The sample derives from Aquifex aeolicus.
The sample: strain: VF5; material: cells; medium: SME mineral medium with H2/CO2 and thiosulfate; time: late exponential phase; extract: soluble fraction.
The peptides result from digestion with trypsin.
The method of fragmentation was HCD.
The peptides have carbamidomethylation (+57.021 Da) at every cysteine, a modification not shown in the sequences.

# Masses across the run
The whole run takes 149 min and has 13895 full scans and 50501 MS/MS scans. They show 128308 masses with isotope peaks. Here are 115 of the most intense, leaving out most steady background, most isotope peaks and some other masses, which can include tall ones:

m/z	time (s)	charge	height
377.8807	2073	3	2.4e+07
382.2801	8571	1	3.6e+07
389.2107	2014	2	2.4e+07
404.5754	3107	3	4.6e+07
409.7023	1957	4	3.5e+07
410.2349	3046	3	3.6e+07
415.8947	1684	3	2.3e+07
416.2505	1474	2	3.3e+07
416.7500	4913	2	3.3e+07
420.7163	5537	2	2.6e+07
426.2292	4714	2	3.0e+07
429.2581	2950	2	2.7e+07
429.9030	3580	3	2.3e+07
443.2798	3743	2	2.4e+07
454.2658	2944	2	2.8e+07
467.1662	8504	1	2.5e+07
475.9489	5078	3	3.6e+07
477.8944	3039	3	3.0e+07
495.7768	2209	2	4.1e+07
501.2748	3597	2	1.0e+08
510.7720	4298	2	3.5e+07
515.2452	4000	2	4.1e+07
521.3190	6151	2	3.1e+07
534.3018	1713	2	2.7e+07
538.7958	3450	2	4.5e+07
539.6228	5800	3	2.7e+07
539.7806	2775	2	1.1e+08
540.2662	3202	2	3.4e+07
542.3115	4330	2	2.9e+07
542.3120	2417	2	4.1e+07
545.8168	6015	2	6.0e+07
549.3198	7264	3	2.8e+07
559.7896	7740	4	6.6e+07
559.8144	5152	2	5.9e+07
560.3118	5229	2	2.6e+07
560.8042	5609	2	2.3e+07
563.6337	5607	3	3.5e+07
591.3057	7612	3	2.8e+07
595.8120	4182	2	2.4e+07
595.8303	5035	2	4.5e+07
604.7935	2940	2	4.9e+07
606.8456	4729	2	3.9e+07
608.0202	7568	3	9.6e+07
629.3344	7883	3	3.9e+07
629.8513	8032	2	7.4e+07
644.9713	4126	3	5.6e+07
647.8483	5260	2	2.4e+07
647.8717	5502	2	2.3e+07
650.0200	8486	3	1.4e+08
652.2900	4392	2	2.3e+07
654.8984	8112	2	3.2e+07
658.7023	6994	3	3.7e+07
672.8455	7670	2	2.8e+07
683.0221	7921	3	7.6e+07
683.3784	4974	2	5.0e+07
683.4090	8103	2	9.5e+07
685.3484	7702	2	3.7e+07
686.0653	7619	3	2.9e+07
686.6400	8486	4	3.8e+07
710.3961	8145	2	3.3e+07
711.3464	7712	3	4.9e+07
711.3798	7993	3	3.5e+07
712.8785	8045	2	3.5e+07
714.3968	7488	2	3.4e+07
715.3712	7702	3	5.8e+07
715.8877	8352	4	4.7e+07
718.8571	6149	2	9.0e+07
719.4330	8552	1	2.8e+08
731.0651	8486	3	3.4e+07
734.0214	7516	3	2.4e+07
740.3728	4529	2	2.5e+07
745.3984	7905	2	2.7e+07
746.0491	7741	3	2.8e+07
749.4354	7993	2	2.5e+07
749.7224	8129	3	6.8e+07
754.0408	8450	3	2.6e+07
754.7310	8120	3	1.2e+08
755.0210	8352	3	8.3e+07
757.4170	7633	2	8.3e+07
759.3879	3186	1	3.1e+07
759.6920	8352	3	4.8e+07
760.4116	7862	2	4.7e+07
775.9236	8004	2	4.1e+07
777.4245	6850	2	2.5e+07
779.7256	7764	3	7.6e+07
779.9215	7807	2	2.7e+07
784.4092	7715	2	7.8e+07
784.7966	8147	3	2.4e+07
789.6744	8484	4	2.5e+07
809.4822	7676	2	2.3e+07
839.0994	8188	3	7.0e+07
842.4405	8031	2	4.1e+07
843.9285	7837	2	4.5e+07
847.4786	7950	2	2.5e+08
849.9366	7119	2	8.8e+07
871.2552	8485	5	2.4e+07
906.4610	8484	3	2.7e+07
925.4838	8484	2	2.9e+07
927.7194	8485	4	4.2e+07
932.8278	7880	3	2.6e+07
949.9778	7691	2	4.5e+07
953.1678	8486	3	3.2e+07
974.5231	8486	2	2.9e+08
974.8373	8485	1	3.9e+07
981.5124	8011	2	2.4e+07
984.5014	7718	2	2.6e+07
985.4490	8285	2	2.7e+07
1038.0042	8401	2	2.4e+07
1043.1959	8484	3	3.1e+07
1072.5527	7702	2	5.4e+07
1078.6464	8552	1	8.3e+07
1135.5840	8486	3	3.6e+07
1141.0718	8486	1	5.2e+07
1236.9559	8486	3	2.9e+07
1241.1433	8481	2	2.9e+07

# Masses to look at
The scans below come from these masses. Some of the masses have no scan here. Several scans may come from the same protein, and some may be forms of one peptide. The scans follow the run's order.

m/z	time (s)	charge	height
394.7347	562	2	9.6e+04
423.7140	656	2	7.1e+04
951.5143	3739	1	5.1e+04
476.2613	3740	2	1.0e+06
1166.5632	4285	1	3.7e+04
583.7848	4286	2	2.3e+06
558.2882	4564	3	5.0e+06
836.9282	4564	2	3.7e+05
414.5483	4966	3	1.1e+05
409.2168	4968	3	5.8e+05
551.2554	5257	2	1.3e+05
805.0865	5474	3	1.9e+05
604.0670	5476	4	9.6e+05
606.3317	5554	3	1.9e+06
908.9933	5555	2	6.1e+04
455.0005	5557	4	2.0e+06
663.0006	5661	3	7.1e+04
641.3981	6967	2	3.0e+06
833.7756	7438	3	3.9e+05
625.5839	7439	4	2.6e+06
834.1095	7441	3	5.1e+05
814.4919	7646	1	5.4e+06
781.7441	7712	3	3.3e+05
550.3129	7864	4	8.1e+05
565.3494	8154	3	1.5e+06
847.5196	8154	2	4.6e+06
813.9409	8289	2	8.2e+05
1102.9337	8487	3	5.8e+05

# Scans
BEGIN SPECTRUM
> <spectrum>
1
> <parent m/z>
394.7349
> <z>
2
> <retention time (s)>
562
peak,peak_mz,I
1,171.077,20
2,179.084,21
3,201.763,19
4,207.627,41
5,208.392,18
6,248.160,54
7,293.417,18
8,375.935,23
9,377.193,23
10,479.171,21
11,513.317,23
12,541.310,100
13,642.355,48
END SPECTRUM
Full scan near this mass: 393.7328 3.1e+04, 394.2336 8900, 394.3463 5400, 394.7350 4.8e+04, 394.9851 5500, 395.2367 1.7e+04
Peaks accounted for:
248.160  y2+
513.317  a5+
541.310  b5+
642.355  b6+
Interpretation: SRTPVTK
Estimated confidence: 80%
Could also be: none

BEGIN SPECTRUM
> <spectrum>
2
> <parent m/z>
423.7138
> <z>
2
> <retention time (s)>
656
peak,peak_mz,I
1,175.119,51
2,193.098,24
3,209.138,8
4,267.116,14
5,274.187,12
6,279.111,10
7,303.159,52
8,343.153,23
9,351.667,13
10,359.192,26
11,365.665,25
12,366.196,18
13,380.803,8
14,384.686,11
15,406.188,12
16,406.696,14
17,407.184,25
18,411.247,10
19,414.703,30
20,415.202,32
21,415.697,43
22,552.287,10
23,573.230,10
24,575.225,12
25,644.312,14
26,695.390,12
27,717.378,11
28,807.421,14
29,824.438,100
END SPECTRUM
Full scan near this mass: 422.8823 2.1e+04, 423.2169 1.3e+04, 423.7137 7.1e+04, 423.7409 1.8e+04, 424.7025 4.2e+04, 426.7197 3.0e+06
Peaks accounted for: -
Interpretation: unknown

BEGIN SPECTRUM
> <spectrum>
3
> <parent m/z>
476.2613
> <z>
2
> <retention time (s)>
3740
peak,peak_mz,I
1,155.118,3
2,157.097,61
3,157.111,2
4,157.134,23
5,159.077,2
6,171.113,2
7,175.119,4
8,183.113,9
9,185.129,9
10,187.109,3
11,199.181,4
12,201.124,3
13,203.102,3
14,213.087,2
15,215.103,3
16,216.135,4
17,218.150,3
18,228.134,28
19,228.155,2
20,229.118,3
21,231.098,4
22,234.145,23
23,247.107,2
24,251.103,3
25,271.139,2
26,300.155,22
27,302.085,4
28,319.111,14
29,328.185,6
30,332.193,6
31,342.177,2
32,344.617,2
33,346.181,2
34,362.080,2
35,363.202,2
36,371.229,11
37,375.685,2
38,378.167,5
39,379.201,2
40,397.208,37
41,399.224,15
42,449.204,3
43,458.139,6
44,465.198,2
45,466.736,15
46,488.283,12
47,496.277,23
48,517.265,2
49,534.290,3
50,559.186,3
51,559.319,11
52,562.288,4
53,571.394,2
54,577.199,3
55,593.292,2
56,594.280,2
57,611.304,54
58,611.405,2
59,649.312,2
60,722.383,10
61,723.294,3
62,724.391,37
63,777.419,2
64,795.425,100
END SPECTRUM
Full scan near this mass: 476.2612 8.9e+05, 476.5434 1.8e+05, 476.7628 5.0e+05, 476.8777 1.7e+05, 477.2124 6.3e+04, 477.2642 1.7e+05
Peaks accounted for:
157.097  b2+
157.134  internal AL-CO
171.113  internal VA
185.129  internal AL
187.109  internal DV-CO
201.124  internal LD-CO
215.103  internal DV
216.135  y2-H2O+
228.134  b3+
229.118  internal LD
234.145  y2+
251.103  internal YS
300.155  internal ALD
328.185  internal LDV
378.167  internal DVY
379.201  y3-H2O+
397.208  y3+
399.224  internal VALD
465.198  internal DVYS
496.277  y4+
593.292  y5-H2O+
594.280  y5-NH3+
611.304  y5+
724.391  y6+
777.419  y7-H2O+
795.425  y7+
Interpretation: GVALDVYSK
Estimated confidence: 99%
Could also be: none

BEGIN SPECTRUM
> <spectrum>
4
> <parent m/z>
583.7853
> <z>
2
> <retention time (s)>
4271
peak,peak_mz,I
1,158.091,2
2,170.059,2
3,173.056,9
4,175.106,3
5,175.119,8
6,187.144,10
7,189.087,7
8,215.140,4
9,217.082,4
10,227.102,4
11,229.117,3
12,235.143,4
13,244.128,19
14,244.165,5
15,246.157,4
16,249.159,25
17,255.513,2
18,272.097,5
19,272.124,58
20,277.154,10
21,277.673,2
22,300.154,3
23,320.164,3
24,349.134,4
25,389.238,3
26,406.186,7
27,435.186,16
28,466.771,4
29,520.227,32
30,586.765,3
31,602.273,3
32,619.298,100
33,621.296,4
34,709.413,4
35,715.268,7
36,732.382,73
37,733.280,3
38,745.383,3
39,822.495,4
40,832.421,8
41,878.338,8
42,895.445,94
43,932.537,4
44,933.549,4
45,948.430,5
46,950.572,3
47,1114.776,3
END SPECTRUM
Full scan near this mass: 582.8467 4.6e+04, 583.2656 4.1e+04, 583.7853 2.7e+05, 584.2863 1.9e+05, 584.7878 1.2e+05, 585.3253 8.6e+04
Peaks accounted for:
158.091  y1-NH3+
173.056  b2+
175.119  y1+
244.128  a3+
246.157  y2+
249.159  internal YI-CO
272.124  b3+
277.154  internal YI
406.186  y3+
435.186  b4+
520.227  y4+
602.273  y5-NH3+
619.298  y5+
732.382  y6+
895.445  y7+
Interpretation: DGVYIVNCAR
Estimated confidence: 99%
Could also be: none

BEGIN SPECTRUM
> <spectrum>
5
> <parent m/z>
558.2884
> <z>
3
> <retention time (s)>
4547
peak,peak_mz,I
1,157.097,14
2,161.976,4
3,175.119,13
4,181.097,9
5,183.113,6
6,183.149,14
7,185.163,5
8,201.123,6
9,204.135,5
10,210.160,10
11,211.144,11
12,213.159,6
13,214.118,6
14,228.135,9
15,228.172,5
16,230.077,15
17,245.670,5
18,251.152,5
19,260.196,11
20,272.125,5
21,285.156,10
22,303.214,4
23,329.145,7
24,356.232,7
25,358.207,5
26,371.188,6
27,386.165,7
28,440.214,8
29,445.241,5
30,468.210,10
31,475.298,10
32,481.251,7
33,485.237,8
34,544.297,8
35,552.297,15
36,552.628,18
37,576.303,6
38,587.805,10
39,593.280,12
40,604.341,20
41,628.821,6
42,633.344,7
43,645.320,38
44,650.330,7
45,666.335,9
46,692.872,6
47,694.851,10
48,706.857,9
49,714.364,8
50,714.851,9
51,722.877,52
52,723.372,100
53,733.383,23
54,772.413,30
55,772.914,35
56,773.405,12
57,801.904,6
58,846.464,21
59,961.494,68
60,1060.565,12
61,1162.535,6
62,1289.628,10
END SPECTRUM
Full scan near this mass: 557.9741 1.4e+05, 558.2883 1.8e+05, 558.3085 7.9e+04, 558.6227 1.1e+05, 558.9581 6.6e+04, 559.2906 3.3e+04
Peaks accounted for:
157.097  internal GV
175.119  y1+
214.118  internal NV
228.135  b3+
230.077  internal DN
272.125  internal GVD
285.156  b4+
303.214  y2+
329.145  internal VDN
386.165  internal GVDN
475.298  y4+
481.251  y8++
587.805  y10++
604.341  y5+
645.320  y11++
694.851  y12++
714.364  y13-H2O++
714.851  y13-NH3++
723.372  y13++
733.383  y6+
846.464  y7+
961.494  y8+
1060.565  y9+
1289.628  y11+
Interpretation: AGVGVDNVDIEEATKR
Estimated confidence: 99%
Could also be: none

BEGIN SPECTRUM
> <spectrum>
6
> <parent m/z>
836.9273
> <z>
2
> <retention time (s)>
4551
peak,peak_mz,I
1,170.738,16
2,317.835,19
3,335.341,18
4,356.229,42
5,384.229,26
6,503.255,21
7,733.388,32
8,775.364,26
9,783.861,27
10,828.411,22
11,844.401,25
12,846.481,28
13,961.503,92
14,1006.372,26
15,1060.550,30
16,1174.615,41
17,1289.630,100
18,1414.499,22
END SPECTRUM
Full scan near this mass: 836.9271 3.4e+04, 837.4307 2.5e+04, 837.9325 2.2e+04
The same neutral mass as scan 5, at another charge and at about the same time. Recurring here: scan 5's y6+, y7+, y8+, y9+ and y11+.
Peaks accounted for:
384.229  b5+
733.388  y6+
828.411  precursor-NH3++
846.481  y7+
961.503  y8+
1060.550  y9+
1174.615  y10+
1289.630  y11+
Interpretation: AGVGVDNVDIEEATKR
Estimated confidence: 90%
Could also be: none

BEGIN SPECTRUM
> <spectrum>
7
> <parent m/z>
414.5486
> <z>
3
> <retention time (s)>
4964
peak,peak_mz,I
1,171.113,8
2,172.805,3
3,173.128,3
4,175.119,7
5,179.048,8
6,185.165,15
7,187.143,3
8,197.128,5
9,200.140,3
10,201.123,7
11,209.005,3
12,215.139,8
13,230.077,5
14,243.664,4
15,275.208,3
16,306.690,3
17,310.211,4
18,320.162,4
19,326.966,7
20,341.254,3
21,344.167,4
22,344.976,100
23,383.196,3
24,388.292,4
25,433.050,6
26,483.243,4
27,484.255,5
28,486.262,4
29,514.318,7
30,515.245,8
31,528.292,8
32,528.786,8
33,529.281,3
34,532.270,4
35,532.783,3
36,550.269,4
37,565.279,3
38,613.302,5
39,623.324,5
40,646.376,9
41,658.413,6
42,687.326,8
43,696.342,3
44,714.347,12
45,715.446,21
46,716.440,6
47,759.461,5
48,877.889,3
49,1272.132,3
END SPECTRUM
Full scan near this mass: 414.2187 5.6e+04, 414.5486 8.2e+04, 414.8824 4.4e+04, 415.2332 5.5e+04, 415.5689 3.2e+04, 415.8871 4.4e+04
Peaks accounted for:
175.119  y1+
185.165  a2+
344.167  y5++
483.243  y8-CH4SO++
515.245  y8++
550.269  y4+
623.324  y5-CH4SO+
687.326  y5+
Interpretation: LVDNLHDM[Oxidation]LR
Estimated confidence: 90%
Could also be: none

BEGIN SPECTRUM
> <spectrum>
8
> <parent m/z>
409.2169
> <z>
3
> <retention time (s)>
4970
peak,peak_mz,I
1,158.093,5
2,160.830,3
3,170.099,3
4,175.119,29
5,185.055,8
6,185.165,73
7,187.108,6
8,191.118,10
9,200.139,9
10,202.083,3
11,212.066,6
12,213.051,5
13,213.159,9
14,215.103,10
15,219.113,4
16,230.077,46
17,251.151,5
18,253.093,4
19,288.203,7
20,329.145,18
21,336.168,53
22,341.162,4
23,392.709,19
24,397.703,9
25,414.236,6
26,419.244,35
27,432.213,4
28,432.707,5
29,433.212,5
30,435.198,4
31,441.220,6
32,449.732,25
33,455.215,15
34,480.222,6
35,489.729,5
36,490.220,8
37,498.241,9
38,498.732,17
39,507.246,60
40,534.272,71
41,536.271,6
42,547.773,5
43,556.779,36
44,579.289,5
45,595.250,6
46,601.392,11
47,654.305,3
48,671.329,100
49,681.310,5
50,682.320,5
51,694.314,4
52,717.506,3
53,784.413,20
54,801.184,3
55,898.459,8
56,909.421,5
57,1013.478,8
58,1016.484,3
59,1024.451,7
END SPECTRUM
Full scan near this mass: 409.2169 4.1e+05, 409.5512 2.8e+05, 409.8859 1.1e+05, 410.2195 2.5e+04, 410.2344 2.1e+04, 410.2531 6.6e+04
Compared with scan 7, the neutral mass is about 16.00 Da lighter. The peaks in common include that scan's y1+. Moved by the same mass, divided by the ion's charge: scan 7's y4+ to 534.272, y5+ to 671.329, y5++ to 336.168, y8++ to 507.246.
Peaks accounted for:
158.093  y1-NH3+
175.119  y1+
185.165  a2+
187.108  internal VD-CO
202.083  internal DN-CO
213.159  b2+
215.103  internal VD
230.077  internal DN
251.151  internal LH
253.093  internal HD
288.203  y2+
329.145  internal VDN
336.168  y5++
392.709  y6++
419.244  y3+
441.220  y7-NH3++
449.732  y7++
480.222  internal DNLH
498.241  y8-H2O++
498.732  y8-NH3++
507.246  y8++
534.272  y4+
547.773  y9-H2O++
556.779  y9++
654.305  y5-NH3+
671.329  y5+
784.413  y6+
898.459  y7+
1013.478  y8+
Interpretation: LVDNLHDMLR
Estimated confidence: 99%
Could also be: none

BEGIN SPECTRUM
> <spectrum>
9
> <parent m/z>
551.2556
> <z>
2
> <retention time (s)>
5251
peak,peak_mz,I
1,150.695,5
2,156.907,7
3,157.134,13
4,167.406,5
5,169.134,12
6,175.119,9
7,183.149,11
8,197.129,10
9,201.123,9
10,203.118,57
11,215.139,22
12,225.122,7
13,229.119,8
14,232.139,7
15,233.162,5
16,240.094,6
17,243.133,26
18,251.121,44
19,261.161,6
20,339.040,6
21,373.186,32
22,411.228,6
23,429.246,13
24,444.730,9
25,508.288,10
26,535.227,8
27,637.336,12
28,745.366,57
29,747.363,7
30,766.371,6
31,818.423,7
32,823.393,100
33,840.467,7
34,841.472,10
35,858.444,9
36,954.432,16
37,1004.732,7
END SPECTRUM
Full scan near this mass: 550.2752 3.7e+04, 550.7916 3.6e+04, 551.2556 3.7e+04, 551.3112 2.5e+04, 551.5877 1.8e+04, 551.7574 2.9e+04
Peaks accounted for:
175.119  y1+
232.139  y2+
251.121  a2+
508.288  y4+
637.336  y5+
766.371  y6+
823.393  y7+
954.432  y8+
Interpretation: FMGEELYGR
Estimated confidence: 99%
Could also be: none

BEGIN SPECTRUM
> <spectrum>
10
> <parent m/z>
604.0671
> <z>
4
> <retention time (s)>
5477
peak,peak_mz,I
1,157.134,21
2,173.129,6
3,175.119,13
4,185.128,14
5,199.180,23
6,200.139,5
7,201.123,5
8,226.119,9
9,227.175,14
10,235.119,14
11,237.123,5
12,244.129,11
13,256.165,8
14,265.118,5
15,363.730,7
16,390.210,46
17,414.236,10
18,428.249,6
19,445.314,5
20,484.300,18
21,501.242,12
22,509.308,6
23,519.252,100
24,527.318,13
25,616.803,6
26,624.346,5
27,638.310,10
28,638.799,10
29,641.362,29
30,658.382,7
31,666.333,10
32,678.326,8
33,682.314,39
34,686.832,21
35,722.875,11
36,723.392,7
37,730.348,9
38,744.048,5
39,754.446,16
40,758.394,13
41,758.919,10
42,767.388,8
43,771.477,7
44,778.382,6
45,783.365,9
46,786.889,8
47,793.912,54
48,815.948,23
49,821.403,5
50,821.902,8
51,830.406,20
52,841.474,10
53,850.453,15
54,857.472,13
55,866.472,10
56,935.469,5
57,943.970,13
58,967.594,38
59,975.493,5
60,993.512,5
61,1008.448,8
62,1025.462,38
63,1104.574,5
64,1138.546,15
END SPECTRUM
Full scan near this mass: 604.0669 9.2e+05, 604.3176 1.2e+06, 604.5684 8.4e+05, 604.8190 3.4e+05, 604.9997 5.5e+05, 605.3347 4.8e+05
Peaks accounted for:
157.134  a2+
173.129  internal IS-CO
175.119  y1+
185.128  b2+
201.123  internal IS
235.119  internal PH
237.123  internal TY-CO
244.129  internal DK
265.118  internal TY
390.210  y3+
414.236  internal ADKV
428.249  b4+
501.242  y4-H2O+
509.308  b5-H2O+
519.252  y4+
527.318  b5+
638.310  y11++
641.362  b6+
678.326  y12-NH3++
682.314  y5+
686.832  y12++
730.348  y13++
754.446  b7+
758.919  b15++
767.388  y21+++
778.382  y14-NH3++
783.365  y6+
786.889  y14++
815.948  b16++
821.403  y15-H2O++
821.902  y15-NH3++
830.406  y15++
841.474  b8+
857.472  b17-H2O++
866.472  b17++
943.970  y17++
993.512  y18++
1025.462  y9+
1138.546  y10+
Interpretation: LADKVNISLSPHIGANTYESQR
Estimated confidence: 99%
Could also be: none

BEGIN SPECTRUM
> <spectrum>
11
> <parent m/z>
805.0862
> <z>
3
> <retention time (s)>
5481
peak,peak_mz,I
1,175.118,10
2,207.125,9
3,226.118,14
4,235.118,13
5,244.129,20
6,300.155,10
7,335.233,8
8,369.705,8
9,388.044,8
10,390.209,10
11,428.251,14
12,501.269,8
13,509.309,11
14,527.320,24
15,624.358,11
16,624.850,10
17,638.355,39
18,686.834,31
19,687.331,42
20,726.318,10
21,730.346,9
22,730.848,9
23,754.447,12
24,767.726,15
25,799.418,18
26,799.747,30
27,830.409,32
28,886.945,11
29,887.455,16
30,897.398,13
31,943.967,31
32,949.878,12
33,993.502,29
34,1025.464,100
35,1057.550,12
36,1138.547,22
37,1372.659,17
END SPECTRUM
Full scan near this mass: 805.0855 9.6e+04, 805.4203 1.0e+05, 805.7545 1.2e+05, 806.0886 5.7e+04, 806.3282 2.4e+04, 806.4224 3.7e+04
Same neutral mass as scan 10, at another charge and at about the same time. The peaks in common include that scan's y3+, y9+, y10+, y12++, y13++, y15++, y17++ and y18++.
Peaks accounted for:
175.118  y1+
207.125  internal PH-CO
235.118  internal PH
244.129  internal DK
300.155  b3+
390.209  y3+
428.251  b4+
509.309  b5-H2O+
527.320  b5+
638.355  b12++
686.834  y12++
687.331  y12++ 13C
730.346  y13++
730.848  y13++ 13C
754.447  b7+
799.418  precursor-NH3+++
799.747  precursor-NH3+++ 13C
830.409  y15++
886.945  y16++
897.398  y7+
943.967  y17++
993.502  y18++
1025.464  y9+
1057.550  y19++
1138.547  y10+
1372.659  y12+
Interpretation: LADKVNISLSPHIGANTYESQR
Estimated confidence: 99%
Could also be: none

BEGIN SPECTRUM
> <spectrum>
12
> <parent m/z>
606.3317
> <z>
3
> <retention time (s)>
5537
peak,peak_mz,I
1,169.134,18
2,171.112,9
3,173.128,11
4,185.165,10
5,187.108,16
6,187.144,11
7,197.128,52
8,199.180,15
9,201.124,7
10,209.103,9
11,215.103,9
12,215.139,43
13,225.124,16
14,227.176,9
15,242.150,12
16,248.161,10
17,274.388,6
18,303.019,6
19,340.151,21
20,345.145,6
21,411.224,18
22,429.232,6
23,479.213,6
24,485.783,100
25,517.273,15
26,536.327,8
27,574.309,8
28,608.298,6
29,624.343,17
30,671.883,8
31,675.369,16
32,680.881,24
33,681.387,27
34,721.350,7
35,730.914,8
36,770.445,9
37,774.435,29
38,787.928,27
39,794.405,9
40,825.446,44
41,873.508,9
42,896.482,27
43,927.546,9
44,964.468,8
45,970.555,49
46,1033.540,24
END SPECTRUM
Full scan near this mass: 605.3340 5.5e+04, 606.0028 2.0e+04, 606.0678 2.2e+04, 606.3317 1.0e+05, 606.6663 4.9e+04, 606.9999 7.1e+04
Peaks accounted for:
215.139  a2+
225.124  b2-H2O+
248.161  y2+
340.151  b3-H2O+
429.232  internal DVLT
517.273  y9++
624.343  y11++
680.881  y12++
681.387  y12++ 13C
787.928  y14++
825.446  y7+
896.482  y8+
1033.540  y9+
Interpretation: EIDVLTIHAPLTHETK
Estimated confidence: 90%
Could also be: none

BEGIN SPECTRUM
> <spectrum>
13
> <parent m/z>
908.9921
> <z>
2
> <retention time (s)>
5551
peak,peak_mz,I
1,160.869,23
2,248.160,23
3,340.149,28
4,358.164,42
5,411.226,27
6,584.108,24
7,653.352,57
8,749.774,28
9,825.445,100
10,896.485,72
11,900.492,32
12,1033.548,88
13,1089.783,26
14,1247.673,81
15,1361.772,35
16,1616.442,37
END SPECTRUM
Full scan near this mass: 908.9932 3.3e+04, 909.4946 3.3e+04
The same neutral mass as scan 12, at another charge and at about the same time. Recurring here: scan 12's y2+, y7+, y8+ and y9+.
Peaks accounted for:
248.160  y2+
340.149  b3-H2O+
358.164  b3+
653.352  b6-H2O+
825.445  y7+
896.485  y8+
1033.548  y9+
1247.673  y11+
Interpretation: EIDVLTIHAPLTHETK
Estimated confidence: 90%
Could also be: none

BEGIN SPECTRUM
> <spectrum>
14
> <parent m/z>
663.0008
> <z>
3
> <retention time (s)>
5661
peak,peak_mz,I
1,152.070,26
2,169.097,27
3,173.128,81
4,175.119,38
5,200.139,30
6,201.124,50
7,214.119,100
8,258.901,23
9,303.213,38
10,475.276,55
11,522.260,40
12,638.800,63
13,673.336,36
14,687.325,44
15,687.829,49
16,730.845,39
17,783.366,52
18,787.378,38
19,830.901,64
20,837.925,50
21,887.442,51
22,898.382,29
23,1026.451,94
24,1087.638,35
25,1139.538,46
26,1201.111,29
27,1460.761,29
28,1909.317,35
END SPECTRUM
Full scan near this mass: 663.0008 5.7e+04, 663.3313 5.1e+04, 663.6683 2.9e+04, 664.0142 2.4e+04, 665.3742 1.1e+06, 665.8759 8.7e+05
Against scan 10, this peptide measures about 426.26 Da lighter. Recurring here: that scan's y1+ and y6+. Shifted by that mass, divided by the ion's charge: scan 10's y17++ to 730.845 (y13++ here).
Peaks accounted for:
173.128  internal IS-CO
175.119  y1+
201.124  internal IS
214.119  b2+
638.800  y11++
687.325  y12++
687.829  y12++ 13C
730.845  y13++
783.366  y6+
787.378  y14++
830.901  y15++
887.442  y16++
898.382  y7+
1026.451  y9+
1139.538  y10+
Interpretation: VNISLSPHIGAN[Deamidated]TYESQR
Estimated confidence: 98%
Could also be: none

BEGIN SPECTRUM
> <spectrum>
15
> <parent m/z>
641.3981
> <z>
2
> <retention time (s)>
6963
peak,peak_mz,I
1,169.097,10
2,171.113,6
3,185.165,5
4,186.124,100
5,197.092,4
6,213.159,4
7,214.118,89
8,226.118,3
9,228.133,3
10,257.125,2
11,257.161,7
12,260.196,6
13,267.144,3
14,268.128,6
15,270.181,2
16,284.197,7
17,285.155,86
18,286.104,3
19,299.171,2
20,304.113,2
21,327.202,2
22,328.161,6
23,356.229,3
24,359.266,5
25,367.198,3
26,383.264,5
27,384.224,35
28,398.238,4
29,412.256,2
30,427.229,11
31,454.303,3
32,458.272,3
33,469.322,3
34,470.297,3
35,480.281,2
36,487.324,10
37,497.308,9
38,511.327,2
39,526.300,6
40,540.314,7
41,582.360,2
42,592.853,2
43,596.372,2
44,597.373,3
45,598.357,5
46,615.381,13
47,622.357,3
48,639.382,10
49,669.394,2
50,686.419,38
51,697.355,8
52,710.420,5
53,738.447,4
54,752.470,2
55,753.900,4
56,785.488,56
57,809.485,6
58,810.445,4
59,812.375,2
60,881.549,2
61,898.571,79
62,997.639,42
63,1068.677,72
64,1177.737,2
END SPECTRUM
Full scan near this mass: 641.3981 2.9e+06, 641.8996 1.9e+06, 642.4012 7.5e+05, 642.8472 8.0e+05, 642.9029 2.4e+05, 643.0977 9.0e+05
Peaks accounted for:
171.113  internal VA
185.165  internal VI-CO
186.124  a2+
197.092  b2-NH3+
213.159  internal VI
214.118  b2+
228.133  internal QV
257.125  internal QQ
257.161  a3+
260.196  y2+
267.144  b3-H2O+
268.128  b3-NH3+
270.181  internal VAV
284.197  internal AVI
285.155  b3+
299.171  internal VAQ
328.161  internal AQQ
356.229  a4+
359.266  y3+
367.198  b4-NH3+
383.264  internal VAVI
384.224  b4+
412.256  internal IVAQ
427.229  internal VAQQ
470.297  y4-NH3+
480.281  b5-NH3+
487.324  y4+
497.308  b5+
596.372  b6+
598.357  y5-NH3+
615.381  y5+
669.394  y6-NH3+
686.419  y6+
785.488  y7+
881.549  y8-NH3+
898.571  y8+
997.639  y9+
1068.677  y10+
Interpretation: NVAVIVAQQVLK
Estimated confidence: 90%
Could also be: NVAVIVAQQVIK 10%

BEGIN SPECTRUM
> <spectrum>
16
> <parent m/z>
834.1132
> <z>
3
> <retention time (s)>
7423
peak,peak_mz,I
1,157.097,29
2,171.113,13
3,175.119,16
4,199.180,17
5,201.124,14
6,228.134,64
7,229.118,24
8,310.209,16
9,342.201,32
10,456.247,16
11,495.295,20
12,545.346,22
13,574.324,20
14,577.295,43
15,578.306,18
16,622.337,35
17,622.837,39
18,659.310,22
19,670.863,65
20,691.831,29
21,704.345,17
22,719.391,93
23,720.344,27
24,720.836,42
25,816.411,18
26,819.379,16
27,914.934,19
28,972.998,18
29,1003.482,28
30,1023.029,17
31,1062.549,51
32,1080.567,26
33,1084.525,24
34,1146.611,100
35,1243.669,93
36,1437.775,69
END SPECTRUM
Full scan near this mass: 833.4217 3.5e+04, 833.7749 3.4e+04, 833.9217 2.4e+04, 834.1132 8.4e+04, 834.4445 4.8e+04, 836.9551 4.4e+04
Peaks accounted for:
157.097  b2+
171.113  internal VA
175.119  y1+
201.124  internal LD-CO
228.134  b3+
229.118  internal LD
456.247  b5+
545.346  y4+
622.337  y10++
622.837  y10++ 13C
670.863  y11++
719.391  y12++
972.998  y16++
1062.549  b10+
1146.611  y9+
1243.669  y10+
1437.775  y12+
Interpretation: GVALDVYSKEPPPPEFIDELKR as its M+1 isotope
Estimated confidence: 90%
Could also be: none

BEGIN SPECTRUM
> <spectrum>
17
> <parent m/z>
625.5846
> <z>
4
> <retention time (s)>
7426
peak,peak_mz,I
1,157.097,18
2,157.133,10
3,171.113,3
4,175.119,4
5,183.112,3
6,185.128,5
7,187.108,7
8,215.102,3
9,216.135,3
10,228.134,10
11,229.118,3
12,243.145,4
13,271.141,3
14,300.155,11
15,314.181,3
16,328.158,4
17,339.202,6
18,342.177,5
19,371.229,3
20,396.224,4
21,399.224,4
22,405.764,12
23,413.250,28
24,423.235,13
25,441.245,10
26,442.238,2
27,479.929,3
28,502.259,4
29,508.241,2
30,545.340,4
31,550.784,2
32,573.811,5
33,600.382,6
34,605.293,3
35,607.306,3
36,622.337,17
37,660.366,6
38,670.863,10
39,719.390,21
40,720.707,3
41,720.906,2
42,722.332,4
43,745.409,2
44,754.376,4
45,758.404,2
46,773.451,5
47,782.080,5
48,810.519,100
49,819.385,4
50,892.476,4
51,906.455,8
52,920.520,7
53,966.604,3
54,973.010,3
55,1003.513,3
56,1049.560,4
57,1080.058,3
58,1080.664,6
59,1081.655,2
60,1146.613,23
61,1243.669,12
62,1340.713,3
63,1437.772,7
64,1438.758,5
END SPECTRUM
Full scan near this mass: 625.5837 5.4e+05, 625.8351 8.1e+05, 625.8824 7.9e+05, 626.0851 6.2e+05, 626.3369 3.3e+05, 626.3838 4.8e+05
Peaks accounted for:
157.097  b2+
175.119  y1+
228.134  b3+
300.155  internal ALD
371.229  internal ELK
399.224  internal VALD
479.929  y12+++
508.241  internal YSKE
545.340  y4+
573.811  y9++
622.337  y10++
660.366  y5+
670.863  y11++
719.390  y12++
773.451  y6+
920.520  y7+
973.010  y16++
1049.560  y8+
1080.058  y18++
1146.613  y9+
1243.669  y10+
1340.713  y11+
1437.772  y12+
Interpretation: GVALDVYSKEPPPPEFIDELKR
Estimated confidence: 99%
Could also be: none
Probable second peptide in the scan: GLGGGVPIGAILAR [z=2] - b2+ 171.113, b5+ 342.177, b6+ 441.245, y6+ 600.382, y8+ 810.519, y10+ 966.604

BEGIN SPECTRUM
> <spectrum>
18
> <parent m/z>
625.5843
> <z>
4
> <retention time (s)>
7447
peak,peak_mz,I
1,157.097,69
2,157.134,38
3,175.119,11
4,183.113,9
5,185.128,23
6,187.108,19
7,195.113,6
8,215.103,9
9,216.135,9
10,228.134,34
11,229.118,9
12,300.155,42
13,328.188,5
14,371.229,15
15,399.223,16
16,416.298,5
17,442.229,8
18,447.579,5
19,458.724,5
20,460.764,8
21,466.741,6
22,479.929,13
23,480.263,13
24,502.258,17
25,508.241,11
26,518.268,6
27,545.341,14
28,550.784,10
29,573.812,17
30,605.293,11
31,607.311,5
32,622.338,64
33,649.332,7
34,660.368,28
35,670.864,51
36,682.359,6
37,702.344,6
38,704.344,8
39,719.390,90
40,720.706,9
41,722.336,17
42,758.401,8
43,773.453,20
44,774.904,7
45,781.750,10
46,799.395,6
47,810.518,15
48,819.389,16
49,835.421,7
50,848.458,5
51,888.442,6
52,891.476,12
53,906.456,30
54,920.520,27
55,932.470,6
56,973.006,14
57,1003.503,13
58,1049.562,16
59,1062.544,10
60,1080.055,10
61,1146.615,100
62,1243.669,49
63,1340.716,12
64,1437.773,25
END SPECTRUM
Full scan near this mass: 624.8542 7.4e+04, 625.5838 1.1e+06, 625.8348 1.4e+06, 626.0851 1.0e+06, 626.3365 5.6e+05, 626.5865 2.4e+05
Same precursor as scan 17 and at about the same time. The peaks in common include that scan's y10++, y11+, y11++, y12+, y12++, y12+++, y16++ and y18++.
Peaks accounted for:
157.097  b2+
157.134  internal AL-CO
175.119  y1+
185.128  internal AL
187.108  internal DV-CO
195.113  internal PP
215.103  internal DV
216.135  internal SK
228.134  b3+
229.118  internal LD
300.155  internal ALD
328.188  internal LDV
371.229  internal ELK
399.223  internal VALD
416.298  y3+
442.229  internal SKEP
447.579  y11+++
460.764  y7++
479.929  y12+++
480.263  y12+++ 13C
508.241  internal YSKE
545.341  y4+
573.812  y9++
622.338  y10++
660.368  y5+
670.864  y11++
719.390  y12++
773.453  y6+
774.904  y13-H2O++
781.750  y20+++
891.476  y15++
920.520  y7+
973.006  y16++
1049.562  y8+
1062.544  b10+
1080.055  y18++
1146.615  y9+
1243.669  y10+
1340.716  y11+
1437.773  y12+
Interpretation: GVALDVYSKEPPPPEFIDELKR
Estimated confidence: 99%
Could also be: none

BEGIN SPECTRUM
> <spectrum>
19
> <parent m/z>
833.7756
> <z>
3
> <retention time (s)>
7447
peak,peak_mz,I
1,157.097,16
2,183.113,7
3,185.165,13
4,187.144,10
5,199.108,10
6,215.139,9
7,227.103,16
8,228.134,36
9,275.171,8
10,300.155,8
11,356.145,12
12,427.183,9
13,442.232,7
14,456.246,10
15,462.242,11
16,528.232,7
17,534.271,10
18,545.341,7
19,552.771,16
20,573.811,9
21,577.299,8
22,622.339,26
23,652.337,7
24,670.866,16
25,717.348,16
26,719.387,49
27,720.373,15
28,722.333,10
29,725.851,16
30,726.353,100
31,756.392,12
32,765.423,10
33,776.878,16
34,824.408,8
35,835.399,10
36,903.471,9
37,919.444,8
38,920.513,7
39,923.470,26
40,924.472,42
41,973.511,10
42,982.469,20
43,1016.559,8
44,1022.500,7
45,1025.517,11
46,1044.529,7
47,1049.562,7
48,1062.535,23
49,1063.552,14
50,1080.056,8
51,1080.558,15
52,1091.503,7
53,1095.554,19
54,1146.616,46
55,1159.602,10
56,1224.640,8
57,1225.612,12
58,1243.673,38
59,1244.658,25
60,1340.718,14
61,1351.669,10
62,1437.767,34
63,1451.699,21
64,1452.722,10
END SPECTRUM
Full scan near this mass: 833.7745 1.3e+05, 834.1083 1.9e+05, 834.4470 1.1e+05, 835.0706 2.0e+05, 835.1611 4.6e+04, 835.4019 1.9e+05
The same neutral mass as scan 18, in a different charge state and at about the same time. The peaks in common include scan 18's y9++, y10+, y10++, y11+, y11++, y12+, y12++ and y18++.
Peaks accounted for:
157.097  b2+
228.134  b3+
300.155  internal ALD
442.232  internal SKEP
456.246  b5+
545.341  y4+
573.811  y9++
622.339  y10++
670.866  y11++
719.387  y12++
920.513  y7+
1044.529  b10-H2O+
1049.562  y8+
1062.535  b10+
1080.056  y18++
1080.558  y18++ 13C
1146.616  y9+
1159.602  b11+
1243.673  y10+
1340.718  y11+
1437.767  y12+
Interpretation: GVALDVYSKEPPPPEFIDELKR
Estimated confidence: 99%
Could also be: none

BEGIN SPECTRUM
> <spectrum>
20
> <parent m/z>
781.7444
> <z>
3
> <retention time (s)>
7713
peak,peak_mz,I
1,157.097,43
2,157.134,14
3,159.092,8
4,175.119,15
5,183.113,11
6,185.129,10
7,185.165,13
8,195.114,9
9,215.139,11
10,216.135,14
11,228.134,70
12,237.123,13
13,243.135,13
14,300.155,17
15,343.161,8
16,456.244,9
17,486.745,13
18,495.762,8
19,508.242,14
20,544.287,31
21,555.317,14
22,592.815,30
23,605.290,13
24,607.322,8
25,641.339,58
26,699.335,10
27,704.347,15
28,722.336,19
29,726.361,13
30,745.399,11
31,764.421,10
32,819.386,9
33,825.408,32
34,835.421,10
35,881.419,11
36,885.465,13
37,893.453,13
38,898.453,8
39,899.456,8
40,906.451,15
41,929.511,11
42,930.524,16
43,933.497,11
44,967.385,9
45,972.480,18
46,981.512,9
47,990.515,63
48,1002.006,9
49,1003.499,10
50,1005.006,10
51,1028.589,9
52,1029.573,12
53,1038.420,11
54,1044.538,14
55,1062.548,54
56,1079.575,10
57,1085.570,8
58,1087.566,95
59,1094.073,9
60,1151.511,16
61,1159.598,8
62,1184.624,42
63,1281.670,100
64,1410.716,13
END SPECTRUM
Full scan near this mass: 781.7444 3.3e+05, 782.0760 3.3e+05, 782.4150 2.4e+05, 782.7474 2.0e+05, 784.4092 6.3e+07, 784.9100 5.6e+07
Relative to scan 19, the neutral mass is about 156.09 Da lighter. Recurring here: that scan's b2+, b3+, b5+, b10+ and b11+. Moved by the same mass, divided by the ion's charge: that scan's y7+ to 764.421 (y6+ here), y8+ to 893.453 (y7+ here), y9+ to 990.515 (y8+ here), y9++ to 495.762 (y8++ here), y10+ to 1087.566 (y9+ here).
Peaks accounted for:
157.097  b2+
157.134  internal AL-CO
185.129  internal AL
195.114  internal PP
215.139  internal EL-CO
216.135  internal SK
228.134  b3+
243.135  internal EL
300.155  internal ALD
456.244  b5+
495.762  y8++
508.242  internal YSKE
544.287  y9++
555.317  b6+
592.815  y10++
641.339  y11++
699.335  internal PPEFID
764.421  y6+
893.453  y7+
933.497  b9+
990.515  y8+
1002.006  y17++
1044.538  b10-H2O+
1062.548  b10+
1087.566  y9+
1094.073  y19++
1159.598  b11+
1184.624  y10+
1281.670  y11+
1410.716  y12+
Interpretation: GVALDVYSKEPPPPEFIDELK
Estimated confidence: 99%
Could also be: none

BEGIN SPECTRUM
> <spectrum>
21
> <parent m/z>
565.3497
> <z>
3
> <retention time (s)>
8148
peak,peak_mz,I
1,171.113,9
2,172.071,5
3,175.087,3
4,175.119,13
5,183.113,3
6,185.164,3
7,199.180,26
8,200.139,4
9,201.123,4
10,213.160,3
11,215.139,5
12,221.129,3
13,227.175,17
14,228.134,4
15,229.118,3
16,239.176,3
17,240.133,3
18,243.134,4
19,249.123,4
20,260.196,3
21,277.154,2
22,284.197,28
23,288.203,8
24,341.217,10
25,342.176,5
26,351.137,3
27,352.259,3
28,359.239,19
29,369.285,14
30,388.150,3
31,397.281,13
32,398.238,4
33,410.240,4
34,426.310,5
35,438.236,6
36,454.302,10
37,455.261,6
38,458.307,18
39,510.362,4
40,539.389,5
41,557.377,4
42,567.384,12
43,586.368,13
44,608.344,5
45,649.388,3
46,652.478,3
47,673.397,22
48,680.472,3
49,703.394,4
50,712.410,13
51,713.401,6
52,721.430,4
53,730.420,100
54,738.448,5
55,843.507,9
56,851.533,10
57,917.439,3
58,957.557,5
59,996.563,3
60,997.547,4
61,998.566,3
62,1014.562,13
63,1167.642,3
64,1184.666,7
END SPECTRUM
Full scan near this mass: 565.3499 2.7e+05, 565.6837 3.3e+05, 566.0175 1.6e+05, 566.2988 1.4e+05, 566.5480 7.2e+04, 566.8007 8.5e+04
Peaks accounted for:
171.113  internal LG
172.071  internal GN
175.119  y1+
199.180  a2+
200.139  internal NI-CO
227.175  b2+
228.134  internal NI
284.197  b3+
288.203  y2+
341.217  internal GIIG
342.176  internal GLGN
359.239  y3+
369.285  a4+
397.281  b4+
398.238  internal LGNI
458.307  y4+
510.362  b5+
539.389  a6+
567.384  b6+
586.368  y5+
649.388  y13++
652.478  a7+
673.397  y6+
680.472  b7+
712.410  y7-H2O+
713.401  y7-NH3+
730.420  y7+
843.507  y8+
851.533  b9+
957.557  y9+
996.563  y10-H2O+
997.547  y10-NH3+
1014.562  y10+
1167.642  y12-NH3+
1184.666  y12+
Interpretation: ILGIIGLGNIGSQVAIR
Estimated confidence: 99%
Could also be: none

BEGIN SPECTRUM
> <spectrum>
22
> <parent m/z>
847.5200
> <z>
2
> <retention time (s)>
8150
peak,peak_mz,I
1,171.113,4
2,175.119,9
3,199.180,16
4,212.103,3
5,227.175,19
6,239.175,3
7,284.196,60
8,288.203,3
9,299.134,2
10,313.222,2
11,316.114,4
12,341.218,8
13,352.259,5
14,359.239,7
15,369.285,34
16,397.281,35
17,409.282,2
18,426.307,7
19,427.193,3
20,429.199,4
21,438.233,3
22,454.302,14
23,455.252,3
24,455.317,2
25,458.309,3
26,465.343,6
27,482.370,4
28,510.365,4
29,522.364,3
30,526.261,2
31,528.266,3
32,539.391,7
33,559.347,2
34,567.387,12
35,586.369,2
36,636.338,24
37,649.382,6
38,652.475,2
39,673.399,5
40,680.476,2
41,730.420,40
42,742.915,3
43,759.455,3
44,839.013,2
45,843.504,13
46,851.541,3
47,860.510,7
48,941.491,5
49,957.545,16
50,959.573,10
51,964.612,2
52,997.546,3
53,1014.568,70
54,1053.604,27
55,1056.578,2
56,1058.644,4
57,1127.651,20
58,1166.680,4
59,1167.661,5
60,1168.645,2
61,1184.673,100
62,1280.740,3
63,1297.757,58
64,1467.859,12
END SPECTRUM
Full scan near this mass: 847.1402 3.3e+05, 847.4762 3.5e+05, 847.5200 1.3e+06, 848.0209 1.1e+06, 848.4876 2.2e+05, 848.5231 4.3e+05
The same neutral mass as scan 21, at another charge and at about the same time. The peaks in common include that scan's y5+, y6+, y7+, y8+, y9+, y10+, y12+ and y13++.
Peaks accounted for:
171.113  internal LG
175.119  y1+
199.180  a2+
227.175  b2+
284.196  b3+
288.203  y2+
341.218  internal GIIG
359.239  y3+
369.285  a4+
397.281  b4+
458.309  y4+
482.370  a5+
510.365  b5+
539.391  a6+
567.387  b6+
586.369  y5+
649.382  y13++
652.475  a7+
673.399  y6+
680.476  b7+
730.420  y7+
839.013  precursor-NH3++
843.504  y8+
851.541  b9+
957.545  y9+
964.612  b10+
997.546  y10-NH3+
1014.568  y10+
1127.651  y11+
1184.673  y12+
1280.740  y13-NH3+
1297.757  y13+
1467.859  y15+
Interpretation: ILGIIGLGNIGSQVAIR
Estimated confidence: 99%
Could also be: none

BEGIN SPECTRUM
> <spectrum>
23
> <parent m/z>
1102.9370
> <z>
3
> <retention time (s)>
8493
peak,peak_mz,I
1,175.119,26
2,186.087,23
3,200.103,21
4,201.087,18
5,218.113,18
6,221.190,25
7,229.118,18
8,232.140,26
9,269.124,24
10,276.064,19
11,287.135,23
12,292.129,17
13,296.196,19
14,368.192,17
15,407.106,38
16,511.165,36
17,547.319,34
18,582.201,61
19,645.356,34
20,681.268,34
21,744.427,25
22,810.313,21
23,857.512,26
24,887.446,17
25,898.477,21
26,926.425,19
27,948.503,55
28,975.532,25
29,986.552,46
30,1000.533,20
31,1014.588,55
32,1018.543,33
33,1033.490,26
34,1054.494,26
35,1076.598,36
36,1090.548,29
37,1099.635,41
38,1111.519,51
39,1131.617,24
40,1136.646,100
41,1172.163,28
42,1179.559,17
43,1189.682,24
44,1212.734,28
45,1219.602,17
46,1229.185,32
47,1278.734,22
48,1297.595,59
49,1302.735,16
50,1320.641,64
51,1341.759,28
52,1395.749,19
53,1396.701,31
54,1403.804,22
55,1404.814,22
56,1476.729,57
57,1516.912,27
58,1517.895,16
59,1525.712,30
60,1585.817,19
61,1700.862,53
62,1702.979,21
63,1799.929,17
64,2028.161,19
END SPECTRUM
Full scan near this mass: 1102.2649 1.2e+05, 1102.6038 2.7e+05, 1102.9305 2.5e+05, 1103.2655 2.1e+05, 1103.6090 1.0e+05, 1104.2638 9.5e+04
Peaks accounted for:
186.087  b2+
269.124  b3-H2O+
287.135  b3+
368.192  b4-H2O+
948.503  y8+
1014.588  y18++
1033.490  b10+
1076.598  y9+
1136.646  y20++
1172.163  y21++
1189.682  y10+
1229.185  y22++
1403.804  y12+
1404.814  y12+ 13C
2028.161  y18+
Interpretation: GQTVEYAVNAPFPDLSVLTLIKPYLDLAEK as its M+2 isotope
Estimated confidence: 90%
Could also be: none

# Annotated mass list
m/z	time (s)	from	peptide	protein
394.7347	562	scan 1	SRTPVTK (uncertain)	serA, if the peptide is right
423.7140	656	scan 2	no label	-
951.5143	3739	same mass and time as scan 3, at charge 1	GVALDVYSK	serA
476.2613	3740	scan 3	GVALDVYSK	serA
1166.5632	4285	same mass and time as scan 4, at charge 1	DGVYIVNCAR	serA
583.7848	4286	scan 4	DGVYIVNCAR	serA
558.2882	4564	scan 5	AGVGVDNVDIEEATKR	serA
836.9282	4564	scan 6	AGVGVDNVDIEEATKR	serA
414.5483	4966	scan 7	LVDNLHDM[Oxidation]LR	serA
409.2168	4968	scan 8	LVDNLHDMLR	serA
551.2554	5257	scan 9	FMGEELYGR	serA
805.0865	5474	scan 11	LADKVNISLSPHIGANTYESQR	serA
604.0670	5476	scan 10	LADKVNISLSPHIGANTYESQR	serA
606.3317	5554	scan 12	EIDVLTIHAPLTHETK	serA
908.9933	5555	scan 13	EIDVLTIHAPLTHETK	serA
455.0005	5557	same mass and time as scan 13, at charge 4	EIDVLTIHAPLTHETK	serA
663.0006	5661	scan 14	VNISLSPHIGAN[Deamidated]TYESQR	serA
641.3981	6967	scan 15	NVAVIVAQQVLK	serA
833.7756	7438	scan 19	GVALDVYSKEPPPPEFIDELKR	serA
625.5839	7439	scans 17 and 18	GVALDVYSKEPPPPEFIDELKR	serA
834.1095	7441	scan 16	GVALDVYSKEPPPPEFIDELKR as its M+1 isotope	serA
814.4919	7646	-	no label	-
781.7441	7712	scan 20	GVALDVYSKEPPPPEFIDELK	serA
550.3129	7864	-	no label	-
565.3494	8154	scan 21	ILGIIGLGNIGSQVAIR	serA
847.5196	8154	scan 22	ILGIIGLGNIGSQVAIR	serA
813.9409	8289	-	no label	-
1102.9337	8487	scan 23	GQTVEYAVNAPFPDLSVLTLIKPYLDLAEK as its M+2 isotope	serA

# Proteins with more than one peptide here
- Scans 3, 4, 5, 6, 7, 8, 9, 10, 11, 12, 13, 14, 15, 16, 17, 18, 19, 20, 21, 22 and 23: 13 peptides of D-3-phosphoglycerate dehydrogenase (serA, O67741). These scans cover residues 72-87, 134-159, 186-211, 224-233, 253-308 and 312-341 of its 533 residues. Scan 1 may belong here too.